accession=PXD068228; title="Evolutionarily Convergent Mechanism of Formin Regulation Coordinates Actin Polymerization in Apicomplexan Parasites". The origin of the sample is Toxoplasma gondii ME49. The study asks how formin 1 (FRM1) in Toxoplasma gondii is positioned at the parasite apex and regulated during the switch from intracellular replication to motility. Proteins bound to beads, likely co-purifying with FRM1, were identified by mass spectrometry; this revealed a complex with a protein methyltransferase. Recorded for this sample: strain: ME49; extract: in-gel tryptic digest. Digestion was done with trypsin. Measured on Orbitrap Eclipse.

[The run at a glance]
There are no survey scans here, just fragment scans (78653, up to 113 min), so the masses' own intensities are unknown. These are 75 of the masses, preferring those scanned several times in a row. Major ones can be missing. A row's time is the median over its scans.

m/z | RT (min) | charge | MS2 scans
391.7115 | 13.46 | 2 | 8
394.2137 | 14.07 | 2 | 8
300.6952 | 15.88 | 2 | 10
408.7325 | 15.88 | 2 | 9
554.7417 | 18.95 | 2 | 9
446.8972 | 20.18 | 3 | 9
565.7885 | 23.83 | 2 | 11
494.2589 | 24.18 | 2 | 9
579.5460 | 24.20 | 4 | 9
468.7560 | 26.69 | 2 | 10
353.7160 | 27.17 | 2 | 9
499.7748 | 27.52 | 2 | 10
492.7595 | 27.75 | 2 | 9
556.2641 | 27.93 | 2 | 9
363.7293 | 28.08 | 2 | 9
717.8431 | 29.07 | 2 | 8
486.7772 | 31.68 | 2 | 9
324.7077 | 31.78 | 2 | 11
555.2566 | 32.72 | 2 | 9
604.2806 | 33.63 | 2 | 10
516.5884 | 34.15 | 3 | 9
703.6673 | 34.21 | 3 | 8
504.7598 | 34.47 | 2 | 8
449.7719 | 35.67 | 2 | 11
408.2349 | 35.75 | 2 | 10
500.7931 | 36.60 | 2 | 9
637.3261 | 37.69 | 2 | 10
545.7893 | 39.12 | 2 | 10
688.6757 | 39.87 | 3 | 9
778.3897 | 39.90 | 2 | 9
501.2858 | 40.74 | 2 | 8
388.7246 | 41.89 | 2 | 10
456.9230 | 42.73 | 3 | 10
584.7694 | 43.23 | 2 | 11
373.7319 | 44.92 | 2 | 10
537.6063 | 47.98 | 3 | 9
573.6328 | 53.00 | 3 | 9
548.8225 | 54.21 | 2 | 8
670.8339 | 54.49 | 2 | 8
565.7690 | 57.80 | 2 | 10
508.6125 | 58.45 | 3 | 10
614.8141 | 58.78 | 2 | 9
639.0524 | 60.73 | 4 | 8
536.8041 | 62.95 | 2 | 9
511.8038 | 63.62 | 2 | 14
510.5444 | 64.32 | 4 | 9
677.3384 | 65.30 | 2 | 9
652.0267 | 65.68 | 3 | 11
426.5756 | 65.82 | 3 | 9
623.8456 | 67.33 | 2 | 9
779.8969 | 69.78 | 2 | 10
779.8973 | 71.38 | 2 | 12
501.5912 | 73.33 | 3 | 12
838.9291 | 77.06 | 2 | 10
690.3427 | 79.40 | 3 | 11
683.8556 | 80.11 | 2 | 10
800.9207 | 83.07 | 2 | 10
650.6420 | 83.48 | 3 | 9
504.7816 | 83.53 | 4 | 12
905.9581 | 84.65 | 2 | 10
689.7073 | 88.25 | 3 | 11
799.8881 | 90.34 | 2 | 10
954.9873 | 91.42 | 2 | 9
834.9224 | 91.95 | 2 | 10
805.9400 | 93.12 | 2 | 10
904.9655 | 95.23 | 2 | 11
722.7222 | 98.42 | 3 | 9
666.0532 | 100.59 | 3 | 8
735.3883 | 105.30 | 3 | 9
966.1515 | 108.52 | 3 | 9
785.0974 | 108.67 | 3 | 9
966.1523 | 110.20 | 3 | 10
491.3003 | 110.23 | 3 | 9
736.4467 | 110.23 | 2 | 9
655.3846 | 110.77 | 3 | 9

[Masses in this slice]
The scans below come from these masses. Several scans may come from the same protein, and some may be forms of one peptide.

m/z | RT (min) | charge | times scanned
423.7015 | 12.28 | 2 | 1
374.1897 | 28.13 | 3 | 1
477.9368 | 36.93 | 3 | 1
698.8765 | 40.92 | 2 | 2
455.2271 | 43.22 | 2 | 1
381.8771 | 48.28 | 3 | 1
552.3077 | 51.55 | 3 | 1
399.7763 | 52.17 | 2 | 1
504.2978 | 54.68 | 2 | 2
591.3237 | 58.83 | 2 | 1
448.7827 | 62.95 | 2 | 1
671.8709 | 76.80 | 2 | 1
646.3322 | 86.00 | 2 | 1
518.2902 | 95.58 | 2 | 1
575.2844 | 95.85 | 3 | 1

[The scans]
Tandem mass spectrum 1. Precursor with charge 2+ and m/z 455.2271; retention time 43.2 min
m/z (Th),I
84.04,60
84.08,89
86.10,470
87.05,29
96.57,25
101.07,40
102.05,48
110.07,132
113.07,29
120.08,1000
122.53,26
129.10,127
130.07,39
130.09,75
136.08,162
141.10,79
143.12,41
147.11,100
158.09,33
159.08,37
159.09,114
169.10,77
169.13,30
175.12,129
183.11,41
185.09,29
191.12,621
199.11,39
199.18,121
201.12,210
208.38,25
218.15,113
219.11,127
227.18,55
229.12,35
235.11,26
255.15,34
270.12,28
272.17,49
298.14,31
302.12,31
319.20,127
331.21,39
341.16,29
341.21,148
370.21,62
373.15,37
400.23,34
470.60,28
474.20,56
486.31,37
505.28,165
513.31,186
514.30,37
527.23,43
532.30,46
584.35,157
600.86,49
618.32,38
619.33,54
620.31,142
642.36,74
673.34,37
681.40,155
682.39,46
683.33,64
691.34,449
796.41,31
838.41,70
Ions assigned: y(1) +K at 147.11 | y(2) +A at 218.15 | y(3) +T at 319.20 | y(4) +W at 505.28 | y(5) +D at 620.31 | y(6) +A at 691.34 | y(7) +F at 838.41 | b(2) +AF at 219.11 | y(1)-H2O at 129.10 | y(1)-NH3 at 130.09 | y(2)-NH3 at 201.12 | a(2) at 191.12 | DW internal at 302.12 | ADW internal at 373.15 | ADWT internal at 474.20 | imm. K-NH3 at 84.08 | imm. F at 120.08 | imm. W at 159.09
Interpretation: AFADWTAK
Posterior probability: 0.99
Protein: Importin-beta N-terminal domain-containing protein (TGME49_222380, A0A125YMQ9)

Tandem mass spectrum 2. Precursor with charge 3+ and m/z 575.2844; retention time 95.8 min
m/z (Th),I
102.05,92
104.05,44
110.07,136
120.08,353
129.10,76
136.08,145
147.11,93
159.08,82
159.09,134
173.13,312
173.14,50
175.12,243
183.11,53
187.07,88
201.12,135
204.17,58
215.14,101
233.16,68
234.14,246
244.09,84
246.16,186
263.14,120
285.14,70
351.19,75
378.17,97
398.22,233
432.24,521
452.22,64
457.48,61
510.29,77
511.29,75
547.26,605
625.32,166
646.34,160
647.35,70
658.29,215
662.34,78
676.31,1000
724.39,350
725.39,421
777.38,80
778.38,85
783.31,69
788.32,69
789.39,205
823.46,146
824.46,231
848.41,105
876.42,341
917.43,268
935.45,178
Ions assigned: y(1) +R at 175.12 | y(2) +A at 246.16 | y(3) +W at 432.24 | y(4) +D at 547.26 | y(5) +E at 676.31 | y(6) +L at 789.39 | y(7) +S at 876.42 | b(3) +LFH at 398.22 | b(5) +FT at 646.34 | b(6) +M at 777.38 | b(7) +A at 848.41 | b(8) +S at 935.45 | b(8)-H2O at 917.43 | a(2) at 233.16 | AS internal at 159.08 | SL-CO internal at 173.13 | SL-H2O internal at 183.11 | SL internal at 201.12 | FH internal at 285.14 | imm. E at 102.05 | imm. M at 104.05 | imm. H at 110.07 | imm. F at 120.08 | imm. W at 159.09
Interpretation: LFHFTMASLEDWAR
Posterior probability: 0.90
Protein: Importin-beta N-terminal domain-containing protein (TGME49_222380, A0A125YMQ9)

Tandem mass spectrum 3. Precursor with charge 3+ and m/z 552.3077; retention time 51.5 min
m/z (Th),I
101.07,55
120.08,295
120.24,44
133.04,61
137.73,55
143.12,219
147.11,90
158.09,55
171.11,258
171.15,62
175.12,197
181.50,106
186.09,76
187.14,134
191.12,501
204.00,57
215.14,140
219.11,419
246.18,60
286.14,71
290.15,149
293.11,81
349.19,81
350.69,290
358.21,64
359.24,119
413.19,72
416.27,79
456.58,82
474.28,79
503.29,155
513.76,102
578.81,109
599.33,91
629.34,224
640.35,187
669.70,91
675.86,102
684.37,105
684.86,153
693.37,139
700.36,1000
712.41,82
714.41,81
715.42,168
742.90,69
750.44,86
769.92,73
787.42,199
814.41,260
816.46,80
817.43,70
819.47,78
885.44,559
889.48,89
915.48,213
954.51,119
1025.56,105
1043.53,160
Ions assigned: y(1) +R at 175.12 | y(3) +AI at 359.24 | y(5) +SG at 503.29 | y(6) +H at 640.35 | y(7) +F at 787.42 | y(8) +Q at 915.48 | y(9) +Q at 1043.53 | y(10)++ +L at 578.81 | y(11)++ +T at 629.34 | y(12)++ +Q at 693.37 | y(13)++ +V at 742.90 | b(2) +VA at 171.11 | b(13)++ at 684.37 | y(1)-NH3 at 158.09 | y(9)-NH3++ at 513.76 | y(12)-NH3++ at 684.86 | a(2) at 143.12 | QFH internal at 413.19 | imm. Q at 101.07 | imm. F at 120.08
Interpretation: VAVQTLQQFHSGAIR
Posterior probability: 0.99
Protein: Importin-beta N-terminal domain-containing protein (TGME49_222380, A0A125YMQ9)

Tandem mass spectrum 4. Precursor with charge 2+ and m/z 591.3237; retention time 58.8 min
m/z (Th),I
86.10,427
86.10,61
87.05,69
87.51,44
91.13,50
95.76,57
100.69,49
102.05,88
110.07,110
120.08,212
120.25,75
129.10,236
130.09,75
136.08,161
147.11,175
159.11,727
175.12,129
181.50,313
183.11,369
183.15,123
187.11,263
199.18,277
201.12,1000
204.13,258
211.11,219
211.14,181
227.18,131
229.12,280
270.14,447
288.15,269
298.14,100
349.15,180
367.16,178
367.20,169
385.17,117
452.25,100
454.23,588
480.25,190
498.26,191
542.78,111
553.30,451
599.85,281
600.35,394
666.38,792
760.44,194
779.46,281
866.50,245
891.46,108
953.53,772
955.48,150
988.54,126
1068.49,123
Ions assigned: y(1) +K at 147.11 | y(2) +G at 204.13 | y(3) +Y at 367.20 | y(4) +S at 454.23 | y(5) +V at 553.30 | y(6) +L at 666.38 | y(7) +I at 779.46 | y(8) +S at 866.50 | y(9) +S at 953.53 | b(2) +EV at 229.12 | y(1)-H2O at 129.10 | y(1)-NH3 at 130.09 | y(2)-NH3 at 187.11 | b(2)-H2O at 211.11 | b(3)-H2O at 298.14 | b(4)-H2O at 385.17 | b(5)-H2O at 498.26 | a(1) at 102.05 | a(2) at 201.12 | a(3) at 288.15 | IL-CO internal at 199.18 | IL internal at 227.18 | imm. L/I at 86.10 | imm. Y at 136.08
Interpretation: EVSSILVSYGK
Posterior probability: 0.99
Protein: Importin-beta N-terminal domain-containing protein (TGME49_222380, A0A125YMQ9)

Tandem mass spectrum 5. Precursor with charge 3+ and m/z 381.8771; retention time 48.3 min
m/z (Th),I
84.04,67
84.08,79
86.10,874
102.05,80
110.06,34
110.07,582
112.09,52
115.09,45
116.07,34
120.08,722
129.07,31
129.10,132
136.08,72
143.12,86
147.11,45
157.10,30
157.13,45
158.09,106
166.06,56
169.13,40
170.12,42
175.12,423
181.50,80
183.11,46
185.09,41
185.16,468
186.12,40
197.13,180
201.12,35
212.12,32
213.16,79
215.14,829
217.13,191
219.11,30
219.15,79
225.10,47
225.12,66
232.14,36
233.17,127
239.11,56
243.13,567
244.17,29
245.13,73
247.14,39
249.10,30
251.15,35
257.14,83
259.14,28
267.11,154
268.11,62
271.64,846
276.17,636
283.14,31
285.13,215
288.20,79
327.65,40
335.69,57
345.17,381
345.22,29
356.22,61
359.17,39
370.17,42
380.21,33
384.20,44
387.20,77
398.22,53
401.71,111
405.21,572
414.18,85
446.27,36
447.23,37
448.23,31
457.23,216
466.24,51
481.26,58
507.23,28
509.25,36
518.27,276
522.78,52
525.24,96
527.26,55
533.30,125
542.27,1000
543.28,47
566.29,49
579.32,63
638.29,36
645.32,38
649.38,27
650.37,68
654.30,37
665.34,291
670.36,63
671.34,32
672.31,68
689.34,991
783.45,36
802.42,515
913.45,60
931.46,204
Ions assigned: y(1) +R at 175.12 | y(2) +T at 276.17 | y(3) +E at 405.21 | y(4) +H at 542.27 | y(4)++ at 271.64 | y(5) +F at 689.34 | y(5)++ at 345.17 | y(6) +L at 802.42 | y(6)++ at 401.71 | y(7) +E at 931.46 | y(7)++ at 466.24 | y(8)++ +L at 522.78 | b(2) +VL at 213.16 | y(1)-NH3 at 158.09 | y(2)-NH3 at 259.14 | y(3)-H2O at 387.20 | y(4)-NH3 at 525.24 | y(5)-NH3 at 672.31 | y(7)-H2O at 913.45 | y(7)-H2O++ at 457.23 | a(2) at 185.16 | LE-CO internal at 215.14 | LE-H2O internal at 225.12 | HE-CO internal at 239.11 | LE internal at 243.13 | HE-H2O internal at 249.10 | FH-CO internal at 257.14 | HE internal at 267.11 | FH internal at 285.13 | LEL internal at 356.22 | LFH internal at 398.22 | FHE internal at 414.18 | ELFH internal at 527.26 | imm. E-H2O at 84.04 | imm. L/I at 86.10 | imm. E at 102.05 | imm. H at 110.07 | imm. R-NH3 at 112.09 | imm. F at 120.08
Interpretation: VLELFHETR
Posterior probability: 0.99
Protein: Importin-beta N-terminal domain-containing protein (TGME49_222380, A0A125YMQ9)

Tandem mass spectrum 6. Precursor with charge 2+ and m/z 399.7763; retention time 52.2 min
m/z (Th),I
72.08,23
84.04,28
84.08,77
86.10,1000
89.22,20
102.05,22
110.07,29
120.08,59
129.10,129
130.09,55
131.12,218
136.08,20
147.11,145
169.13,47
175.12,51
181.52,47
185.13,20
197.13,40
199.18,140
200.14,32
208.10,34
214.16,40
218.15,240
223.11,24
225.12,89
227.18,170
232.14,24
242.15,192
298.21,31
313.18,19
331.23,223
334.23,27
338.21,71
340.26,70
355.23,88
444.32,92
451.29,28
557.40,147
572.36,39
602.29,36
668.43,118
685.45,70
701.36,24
Ions assigned: y(1) +K at 147.11 | y(2) +A at 218.15 | y(3) +L at 331.23 | y(4) +I at 444.32 | y(5) +I at 557.40 | y(6) +Q at 685.45 | b(2) +LQ at 242.15 | b(3) +I at 355.23 | y(1)-H2O at 129.10 | y(1)-NH3 at 130.09 | y(2)-H2O at 200.14 | y(6)-NH3 at 668.43 | b(2)-NH3 at 225.12 | b(3)-NH3 at 338.21 | b(4)-NH3 at 451.29 | a(2) at 214.16 | LA internal at 185.13 | II-CO internal at 199.18 | II internal at 227.18 | ILA internal at 298.21 | IIL internal at 340.26 | imm. Q-NH3 at 84.04 | imm. K-NH3 at 84.08 | imm. L/I at 86.10
Interpretation: LQIILAK
Posterior probability: 0.99
Protein: Importin-beta N-terminal domain-containing protein (TGME49_222380, A0A125YMQ9)

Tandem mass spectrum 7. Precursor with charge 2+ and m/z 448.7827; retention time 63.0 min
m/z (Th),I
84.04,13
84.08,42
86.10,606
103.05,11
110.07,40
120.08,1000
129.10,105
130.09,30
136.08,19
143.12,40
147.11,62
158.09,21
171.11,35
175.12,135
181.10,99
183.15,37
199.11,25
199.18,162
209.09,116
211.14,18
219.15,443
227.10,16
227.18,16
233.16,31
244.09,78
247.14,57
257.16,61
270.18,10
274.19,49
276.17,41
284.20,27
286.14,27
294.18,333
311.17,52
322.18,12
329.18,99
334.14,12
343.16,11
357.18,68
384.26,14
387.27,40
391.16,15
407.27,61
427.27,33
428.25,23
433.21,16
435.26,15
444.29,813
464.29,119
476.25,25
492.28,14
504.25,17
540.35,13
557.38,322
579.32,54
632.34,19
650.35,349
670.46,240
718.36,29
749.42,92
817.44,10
Ions assigned: y(1) +R at 175.12 | y(2) +V at 274.19 | y(3) +L at 387.27 | y(4) +G at 444.29 | y(5) +I at 557.38 | y(6) +L at 670.46 | y(7)++ +P at 384.26 | b(2) +EP at 227.10 | y(1)-NH3 at 158.09 | y(2)-NH3 at 257.16 | y(4)-NH3 at 427.27 | y(5)-NH3 at 540.35 | b(2)-H2O at 209.09 | b(3)-H2O at 322.18 | b(4)-H2O at 435.26 | b(5)-H2O at 492.28 | a(2) at 199.11 | GLV internal at 270.18 | LIG internal at 284.20 | imm. E-H2O at 84.04 | imm. L/I at 86.10
Interpretation: EPLIGLVR
Posterior probability: 0.99
Protein: Importin-beta N-terminal domain-containing protein (TGME49_222380, A0A125YMQ9)

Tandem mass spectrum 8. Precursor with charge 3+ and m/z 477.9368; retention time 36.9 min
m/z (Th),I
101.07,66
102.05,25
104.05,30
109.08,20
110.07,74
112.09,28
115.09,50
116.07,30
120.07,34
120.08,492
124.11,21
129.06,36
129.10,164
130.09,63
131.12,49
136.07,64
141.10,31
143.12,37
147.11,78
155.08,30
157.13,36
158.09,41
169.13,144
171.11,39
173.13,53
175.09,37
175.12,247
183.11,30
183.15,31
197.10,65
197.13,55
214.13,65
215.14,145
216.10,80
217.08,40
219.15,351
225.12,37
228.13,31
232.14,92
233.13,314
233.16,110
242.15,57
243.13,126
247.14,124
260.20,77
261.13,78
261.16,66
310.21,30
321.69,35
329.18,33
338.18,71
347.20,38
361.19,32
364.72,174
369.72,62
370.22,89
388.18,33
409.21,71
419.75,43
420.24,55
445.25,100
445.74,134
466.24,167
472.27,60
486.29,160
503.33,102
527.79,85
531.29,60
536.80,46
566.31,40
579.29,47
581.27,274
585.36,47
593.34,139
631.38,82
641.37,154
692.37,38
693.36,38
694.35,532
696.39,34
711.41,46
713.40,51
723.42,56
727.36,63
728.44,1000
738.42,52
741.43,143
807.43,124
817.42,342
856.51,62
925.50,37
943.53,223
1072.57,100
Ions assigned: y(1) +R at 175.12 | y(4) +SLK at 503.33 | y(5) +Q at 631.38 | y(6) +P at 728.44 | y(6)++ at 364.72 | y(8) +SQ at 943.53 | y(8)++ at 472.27 | y(9) +E at 1072.57 | y(10)++ +L at 593.34 | b(2) +VF at 247.14 | y(1)-NH3 at 158.09 | y(6)-NH3 at 711.41 | y(7)-H2O++ at 419.75 | y(7)-NH3++ at 420.24 | y(9)-H2O++ at 527.79 | a(2) at 219.15 | QSL internal at 329.18 | imm. Q at 101.07 | imm. E at 102.05 | imm. R-NH3 at 112.09 | imm. F at 120.08
Interpretation: VFLESQPQSLKR
Posterior probability: 0.99
Protein: Importin-beta N-terminal domain-containing protein (TGME49_222380, A0A125YMQ9)

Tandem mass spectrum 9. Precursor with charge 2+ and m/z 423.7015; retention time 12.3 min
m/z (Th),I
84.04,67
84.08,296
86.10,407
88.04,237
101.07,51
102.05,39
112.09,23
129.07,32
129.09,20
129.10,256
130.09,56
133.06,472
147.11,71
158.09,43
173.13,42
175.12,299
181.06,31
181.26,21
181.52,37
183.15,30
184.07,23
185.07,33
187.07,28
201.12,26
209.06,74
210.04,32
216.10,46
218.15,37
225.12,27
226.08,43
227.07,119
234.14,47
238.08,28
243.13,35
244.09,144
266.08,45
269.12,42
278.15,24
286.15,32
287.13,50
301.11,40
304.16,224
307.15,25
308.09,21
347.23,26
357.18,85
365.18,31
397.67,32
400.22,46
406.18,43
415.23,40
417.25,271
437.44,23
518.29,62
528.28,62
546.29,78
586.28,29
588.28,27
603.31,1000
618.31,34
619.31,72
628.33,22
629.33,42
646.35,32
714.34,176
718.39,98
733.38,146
Ions assigned: y(1) +R at 175.12 | y(3) +EL at 417.25 | y(4) +E at 546.29 | y(5) +G at 603.31 | b(2) +EG at 187.07 | b(3) +G at 244.09 | b(4) +G at 301.11 | y(1)-NH3 at 158.09 | y(3)-NH3 at 400.22 | y(4)-H2O at 528.28 | y(5)-NH3 at 586.28 | b(3)-H2O at 226.08 | a(1) at 102.05 | a(3) at 216.10 | EL-H2O internal at 225.12 | EL internal at 243.13 | imm. E-H2O at 84.04 | imm. L/I at 86.10 | imm. R-NH3 at 112.09
Interpretation: EGGGEELR
Posterior probability: 0.60
Not ruled out: EGGGELER (0.20)
Protein: Prolyl endopeptidase-like (TGME49_219485, S8EMZ7), if the peptide is right

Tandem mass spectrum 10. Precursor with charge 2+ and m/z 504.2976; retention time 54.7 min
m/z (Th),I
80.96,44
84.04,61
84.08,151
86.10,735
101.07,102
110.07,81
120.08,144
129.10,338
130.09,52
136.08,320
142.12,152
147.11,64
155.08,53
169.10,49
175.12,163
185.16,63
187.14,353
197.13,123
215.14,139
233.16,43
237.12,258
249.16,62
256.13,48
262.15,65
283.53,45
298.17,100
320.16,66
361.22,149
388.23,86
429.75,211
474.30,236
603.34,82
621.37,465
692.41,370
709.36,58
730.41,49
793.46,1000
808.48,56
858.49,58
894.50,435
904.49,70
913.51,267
Ions assigned: y(1) +R at 175.12 | y(2) +S at 262.15 | y(3) +V at 361.22 | y(4) +I at 474.30 | y(5) +F at 621.37 | y(6) +A at 692.41 | y(7) +T at 793.46 | y(8) +T at 894.50 | b(2) +IT at 215.14 | y(7)-H2O++ at 388.23 | b(2)-H2O at 197.13 | b(3)-H2O at 298.17 | a(2) at 187.14 | TAF internal at 320.16 | imm. L/I at 86.10 | imm. F at 120.08
Interpretation: ITTAFIVSR
Posterior probability: 0.99
Protein: Importin-beta N-terminal domain-containing protein (TGME49_222380, A0A125YMQ9)

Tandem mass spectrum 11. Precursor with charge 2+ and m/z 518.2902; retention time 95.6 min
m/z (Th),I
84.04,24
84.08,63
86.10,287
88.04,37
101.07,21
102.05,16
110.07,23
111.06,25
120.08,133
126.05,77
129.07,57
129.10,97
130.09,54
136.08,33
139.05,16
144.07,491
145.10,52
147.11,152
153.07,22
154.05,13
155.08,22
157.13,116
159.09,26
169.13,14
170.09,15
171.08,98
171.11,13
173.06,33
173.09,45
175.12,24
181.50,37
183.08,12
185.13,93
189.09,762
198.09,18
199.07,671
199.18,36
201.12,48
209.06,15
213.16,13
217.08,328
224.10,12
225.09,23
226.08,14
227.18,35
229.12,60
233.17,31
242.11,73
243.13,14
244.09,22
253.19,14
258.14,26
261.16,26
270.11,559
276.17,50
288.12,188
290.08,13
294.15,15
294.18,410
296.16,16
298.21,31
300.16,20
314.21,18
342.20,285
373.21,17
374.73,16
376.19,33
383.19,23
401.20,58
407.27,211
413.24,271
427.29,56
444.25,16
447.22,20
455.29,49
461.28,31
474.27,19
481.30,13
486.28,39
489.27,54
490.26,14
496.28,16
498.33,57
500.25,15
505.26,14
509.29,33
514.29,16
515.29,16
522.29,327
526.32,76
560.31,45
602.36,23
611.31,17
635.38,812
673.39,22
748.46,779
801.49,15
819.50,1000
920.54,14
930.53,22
Ions assigned: y(1) +K at 147.11 | y(2) +F at 294.18 | y(3) +I at 407.27 | y(4) +D at 522.29 | y(5) +L at 635.38 | y(6) +L at 748.46 | y(6)++ at 374.73 | y(7) +A at 819.50 | y(8) +T at 920.54 | b(2) +DT at 217.08 | b(3) +A at 288.12 | b(4) +L at 401.20 | b(5) +L at 514.29 | y(1)-H2O at 129.10 | y(1)-NH3 at 130.09 | y(2)-H2O at 276.17 | y(4)-NH3 at 505.26 | y(7)-H2O at 801.49 | b(2)-H2O at 199.07 | b(3)-H2O at 270.11 | b(4)-H2O at 383.19 | b(5)-H2O at 496.28 | a(1) at 88.04 | a(2) at 189.09 | a(4) at 373.21 | precursor-H2O++ at 509.29 | TA-CO internal at 145.10 | TA-H2O internal at 155.08 | AL-CO internal at 157.13 | TA internal at 173.09 | AL internal at 185.13 | LL-CO internal at 199.18 | LD-CO internal at 201.12 | LL internal at 227.18 | LD internal at 229.12 | IF-CO internal at 233.17 | IF internal at 261.16 | ALL internal at 298.21 | LLD internal at 342.20 | DIF internal at 376.19 | ALLD internal at 413.24 | LLDI internal at 455.29 | LDIF internal at 489.27 | imm. K-NH3 at 84.08 | imm. L/I at 86.10 | imm. F at 120.08
Interpretation: DTALLDIFK
Posterior probability: 0.99
Protein: Importin-beta N-terminal domain-containing protein (TGME49_222380, A0A125YMQ9)

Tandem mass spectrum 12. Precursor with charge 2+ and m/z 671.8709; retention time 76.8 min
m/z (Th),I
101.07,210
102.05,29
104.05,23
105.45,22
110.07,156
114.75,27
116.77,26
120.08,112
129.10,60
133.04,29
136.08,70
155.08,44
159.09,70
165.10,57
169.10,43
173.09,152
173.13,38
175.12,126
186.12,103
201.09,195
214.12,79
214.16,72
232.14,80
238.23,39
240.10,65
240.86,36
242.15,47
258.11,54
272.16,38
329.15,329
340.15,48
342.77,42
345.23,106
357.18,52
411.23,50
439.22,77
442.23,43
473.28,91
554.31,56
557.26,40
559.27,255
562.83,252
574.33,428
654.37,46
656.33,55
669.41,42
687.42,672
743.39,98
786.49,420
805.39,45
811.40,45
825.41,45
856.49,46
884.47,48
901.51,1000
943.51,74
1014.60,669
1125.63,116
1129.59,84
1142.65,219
Ions assigned: y(1) +R at 175.12 | y(2) +G at 232.14 | y(3) +L at 345.23 | y(4) +Q at 473.28 | y(5) +T at 574.33 | y(6) +L at 687.42 | y(7) +V at 786.49 | y(8) +D at 901.51 | y(9) +L at 1014.60 | y(10) +Q at 1142.65 | b(2) +AE at 201.09 | b(3) +Q at 329.15 | b(4) +L at 442.23 | b(5) +D at 557.26 | b(6) +V at 656.33 | y(10)-NH3 at 1125.63 | y(10)-H2O++ at 562.83 | a(2) at 173.09 | QL-CO internal at 214.16 | EQ-H2O internal at 240.10 | QL internal at 242.15 | EQ internal at 258.11 | QLD internal at 357.18 | imm. Q at 101.07 | imm. E at 102.05
Interpretation: AEQLDVLTQLGR
Posterior probability: 0.99
Protein: Importin-beta N-terminal domain-containing protein (TGME49_222380, A0A125YMQ9)

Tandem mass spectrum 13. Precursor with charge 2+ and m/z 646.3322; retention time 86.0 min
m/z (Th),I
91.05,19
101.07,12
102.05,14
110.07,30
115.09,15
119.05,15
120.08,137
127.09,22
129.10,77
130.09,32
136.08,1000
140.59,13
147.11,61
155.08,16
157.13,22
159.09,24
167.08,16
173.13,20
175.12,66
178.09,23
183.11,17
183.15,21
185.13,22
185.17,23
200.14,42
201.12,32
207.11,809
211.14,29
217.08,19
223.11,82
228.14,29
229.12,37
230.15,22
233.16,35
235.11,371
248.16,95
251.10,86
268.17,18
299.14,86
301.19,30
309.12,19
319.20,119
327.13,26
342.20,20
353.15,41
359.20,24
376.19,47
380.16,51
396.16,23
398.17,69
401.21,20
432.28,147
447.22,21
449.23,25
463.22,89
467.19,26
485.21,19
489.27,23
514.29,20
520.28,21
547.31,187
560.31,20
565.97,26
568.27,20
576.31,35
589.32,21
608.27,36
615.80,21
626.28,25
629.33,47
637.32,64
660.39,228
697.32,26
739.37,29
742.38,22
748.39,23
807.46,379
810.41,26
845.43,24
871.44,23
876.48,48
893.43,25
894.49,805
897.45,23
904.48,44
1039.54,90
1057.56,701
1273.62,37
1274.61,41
Ions assigned: y(1) +K at 147.11 | y(2) +T at 248.16 | y(3) +A at 319.20 | y(4) +L at 432.28 | y(5) +D at 547.31 | y(6) +L at 660.39 | y(7) +F at 807.46 | y(8) +S at 894.49 | y(9) +Y at 1057.56 | b(2) +AY at 235.11 | b(3) +Y at 398.17 | b(4) +S at 485.21 | y(1)-H2O at 129.10 | y(1)-NH3 at 130.09 | y(2)-H2O at 230.15 | y(3)-H2O at 301.19 | y(8)-H2O at 876.48 | y(9)-H2O at 1039.54 | y(9)-H2O++ at 520.28 | b(3)-H2O at 380.16 | b(4)-H2O at 467.19 | a(2) at 207.11 | LA-CO internal at 157.13 | LA internal at 185.13 | LD-CO internal at 201.12 | YS-CO internal at 223.11 | LD internal at 229.12 | YS internal at 251.10 | YY-CO internal at 299.14 | YY internal at 327.13 | LDL internal at 342.20 | FLD internal at 376.19 | SFLD internal at 463.22 | FLDL internal at 489.27 | imm. F at 120.08 | imm. Y at 136.08
Interpretation: AYYSFLDLATK
Posterior probability: 0.99
Protein: Importin-beta N-terminal domain-containing protein (TGME49_222380, A0A125YMQ9)

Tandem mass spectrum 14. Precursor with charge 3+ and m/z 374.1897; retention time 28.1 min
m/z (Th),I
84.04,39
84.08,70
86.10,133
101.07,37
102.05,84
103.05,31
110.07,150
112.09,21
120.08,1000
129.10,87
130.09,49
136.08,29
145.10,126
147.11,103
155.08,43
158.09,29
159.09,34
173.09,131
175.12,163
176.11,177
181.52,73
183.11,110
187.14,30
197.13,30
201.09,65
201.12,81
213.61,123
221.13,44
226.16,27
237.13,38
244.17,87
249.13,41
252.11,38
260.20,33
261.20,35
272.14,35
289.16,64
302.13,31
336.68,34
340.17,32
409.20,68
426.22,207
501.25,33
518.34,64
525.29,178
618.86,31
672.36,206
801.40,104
Ions assigned: y(1) +R at 175.12 | y(2) +N at 289.16 | y(3) +H at 426.22 | y(3)++ at 213.61 | y(4) +V at 525.29 | y(5) +F at 672.36 | y(5)++ at 336.68 | y(6) +E at 801.40 | b(2) +FT at 249.13 | y(1)-NH3 at 158.09 | y(2)-NH3 at 272.14 | y(3)-NH3 at 409.20 | a(2) at 221.13 | TA-CO internal at 145.10 | TA-H2O internal at 155.08 | TA internal at 173.09 | AE internal at 201.09 | VH internal at 237.13 | HN internal at 252.11 | TAE internal at 302.13 | imm. E-H2O at 84.04 | imm. E at 102.05 | imm. H at 110.07 | imm. R-NH3 at 112.09 | imm. F at 120.08
Interpretation: FTAEFVHNR
Posterior probability: 0.99
Protein: Importin-beta N-terminal domain-containing protein (TGME49_222380, A0A125YMQ9)

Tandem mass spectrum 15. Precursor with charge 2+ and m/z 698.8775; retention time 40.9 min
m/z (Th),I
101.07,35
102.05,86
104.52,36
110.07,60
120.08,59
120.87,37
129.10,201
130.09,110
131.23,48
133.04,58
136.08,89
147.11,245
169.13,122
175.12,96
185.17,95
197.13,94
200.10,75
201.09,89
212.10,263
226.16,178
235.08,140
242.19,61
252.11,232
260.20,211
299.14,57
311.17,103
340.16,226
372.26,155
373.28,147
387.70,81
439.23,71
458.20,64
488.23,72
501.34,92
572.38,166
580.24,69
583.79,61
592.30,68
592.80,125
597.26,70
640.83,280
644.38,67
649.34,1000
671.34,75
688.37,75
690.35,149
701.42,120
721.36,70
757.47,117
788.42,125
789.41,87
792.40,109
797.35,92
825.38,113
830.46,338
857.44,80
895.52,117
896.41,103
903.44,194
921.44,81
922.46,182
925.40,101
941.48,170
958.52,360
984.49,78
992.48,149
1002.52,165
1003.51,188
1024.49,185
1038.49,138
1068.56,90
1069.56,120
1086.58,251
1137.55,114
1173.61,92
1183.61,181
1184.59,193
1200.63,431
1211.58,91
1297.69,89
Ions assigned: y(1) +K at 147.11 | y(2) +L at 260.20 | y(3) +L at 373.28 | y(4) +Q at 501.34 | y(5) +A at 572.38 | y(6) +E at 701.42 | y(7) +E at 830.46 | y(8) +Q at 958.52 | y(9) +Q at 1086.58 | y(10) +N at 1200.63 | y(11)++ +P at 649.34 | b(2) +VP at 197.13 | b(3) +N at 311.17 | b(4) +Q at 439.23 | b(7) +QEE at 825.38 | b(8) +A at 896.41 | b(10) +QL at 1137.55 | y(1)-H2O at 129.10 | y(1)-NH3 at 130.09 | y(2)-H2O at 242.19 | y(9)-NH3 at 1069.56 | y(10)-NH3 at 1183.61 | y(10)-NH3++ at 592.30 | y(11)-NH3++ at 640.83 | a(2) at 169.13 | AQ internal at 200.10 | EA internal at 201.09 | PN internal at 212.10 | PNQ internal at 340.16 | PNQQE internal at 597.26 | imm. Q at 101.07 | imm. E at 102.05
Interpretation: VPNQQEEAQLLK
Posterior probability: 0.99
Protein: Importin-beta N-terminal domain-containing protein (TGME49_222380, A0A125YMQ9)

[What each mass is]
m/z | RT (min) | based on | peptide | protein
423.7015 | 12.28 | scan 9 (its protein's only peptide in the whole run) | EGGGEELR (uncertain) | Prolyl endopeptidase-like (S8EMZ7), if the peptide is right (rests on one peptide)
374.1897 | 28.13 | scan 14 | FTAEFVHNR | Importin-beta N-terminal domain-containing protein (A0A125YMQ9)
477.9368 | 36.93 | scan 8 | VFLESQPQSLKR | Importin-beta N-terminal domain-containing protein (A0A125YMQ9)
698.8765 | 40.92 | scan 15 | VPNQQEEAQLLK | Importin-beta N-terminal domain-containing protein (A0A125YMQ9)
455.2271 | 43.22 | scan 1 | AFADWTAK | Importin-beta N-terminal domain-containing protein (A0A125YMQ9)
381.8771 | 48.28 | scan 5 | VLELFHETR | Importin-beta N-terminal domain-containing protein (A0A125YMQ9)
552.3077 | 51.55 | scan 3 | VAVQTLQQFHSGAIR | Importin-beta N-terminal domain-containing protein (A0A125YMQ9)
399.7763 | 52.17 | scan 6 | LQIILAK | Importin-beta N-terminal domain-containing protein (A0A125YMQ9)
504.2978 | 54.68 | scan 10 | ITTAFIVSR | Importin-beta N-terminal domain-containing protein (A0A125YMQ9)
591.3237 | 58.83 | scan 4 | EVSSILVSYGK | Importin-beta N-terminal domain-containing protein (A0A125YMQ9)
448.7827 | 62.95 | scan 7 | EPLIGLVR | Importin-beta N-terminal domain-containing protein (A0A125YMQ9)
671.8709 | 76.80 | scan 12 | AEQLDVLTQLGR | Importin-beta N-terminal domain-containing protein (A0A125YMQ9)
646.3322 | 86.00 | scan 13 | AYYSFLDLATK | Importin-beta N-terminal domain-containing protein (A0A125YMQ9)
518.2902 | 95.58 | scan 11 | DTALLDIFK | Importin-beta N-terminal domain-containing protein (A0A125YMQ9)
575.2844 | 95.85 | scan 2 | LFHFTMASLEDWAR | Importin-beta N-terminal domain-containing protein (A0A125YMQ9)

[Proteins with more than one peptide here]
- Scans 1, 2, 3, 4, 5, 6, 7, 8, 10, 11, 12, 13, 14 and 15: 14 peptides of Importin-beta N-terminal domain-containing protein (TGME49_222380, A0A125YMQ9). These scans cover residues 47-53, 182-217, 402-423, 460-468, 495-506, 516-524, 793-800, 857-865, 884-894, 970-980 and 1043-1054 of its 1147 residues.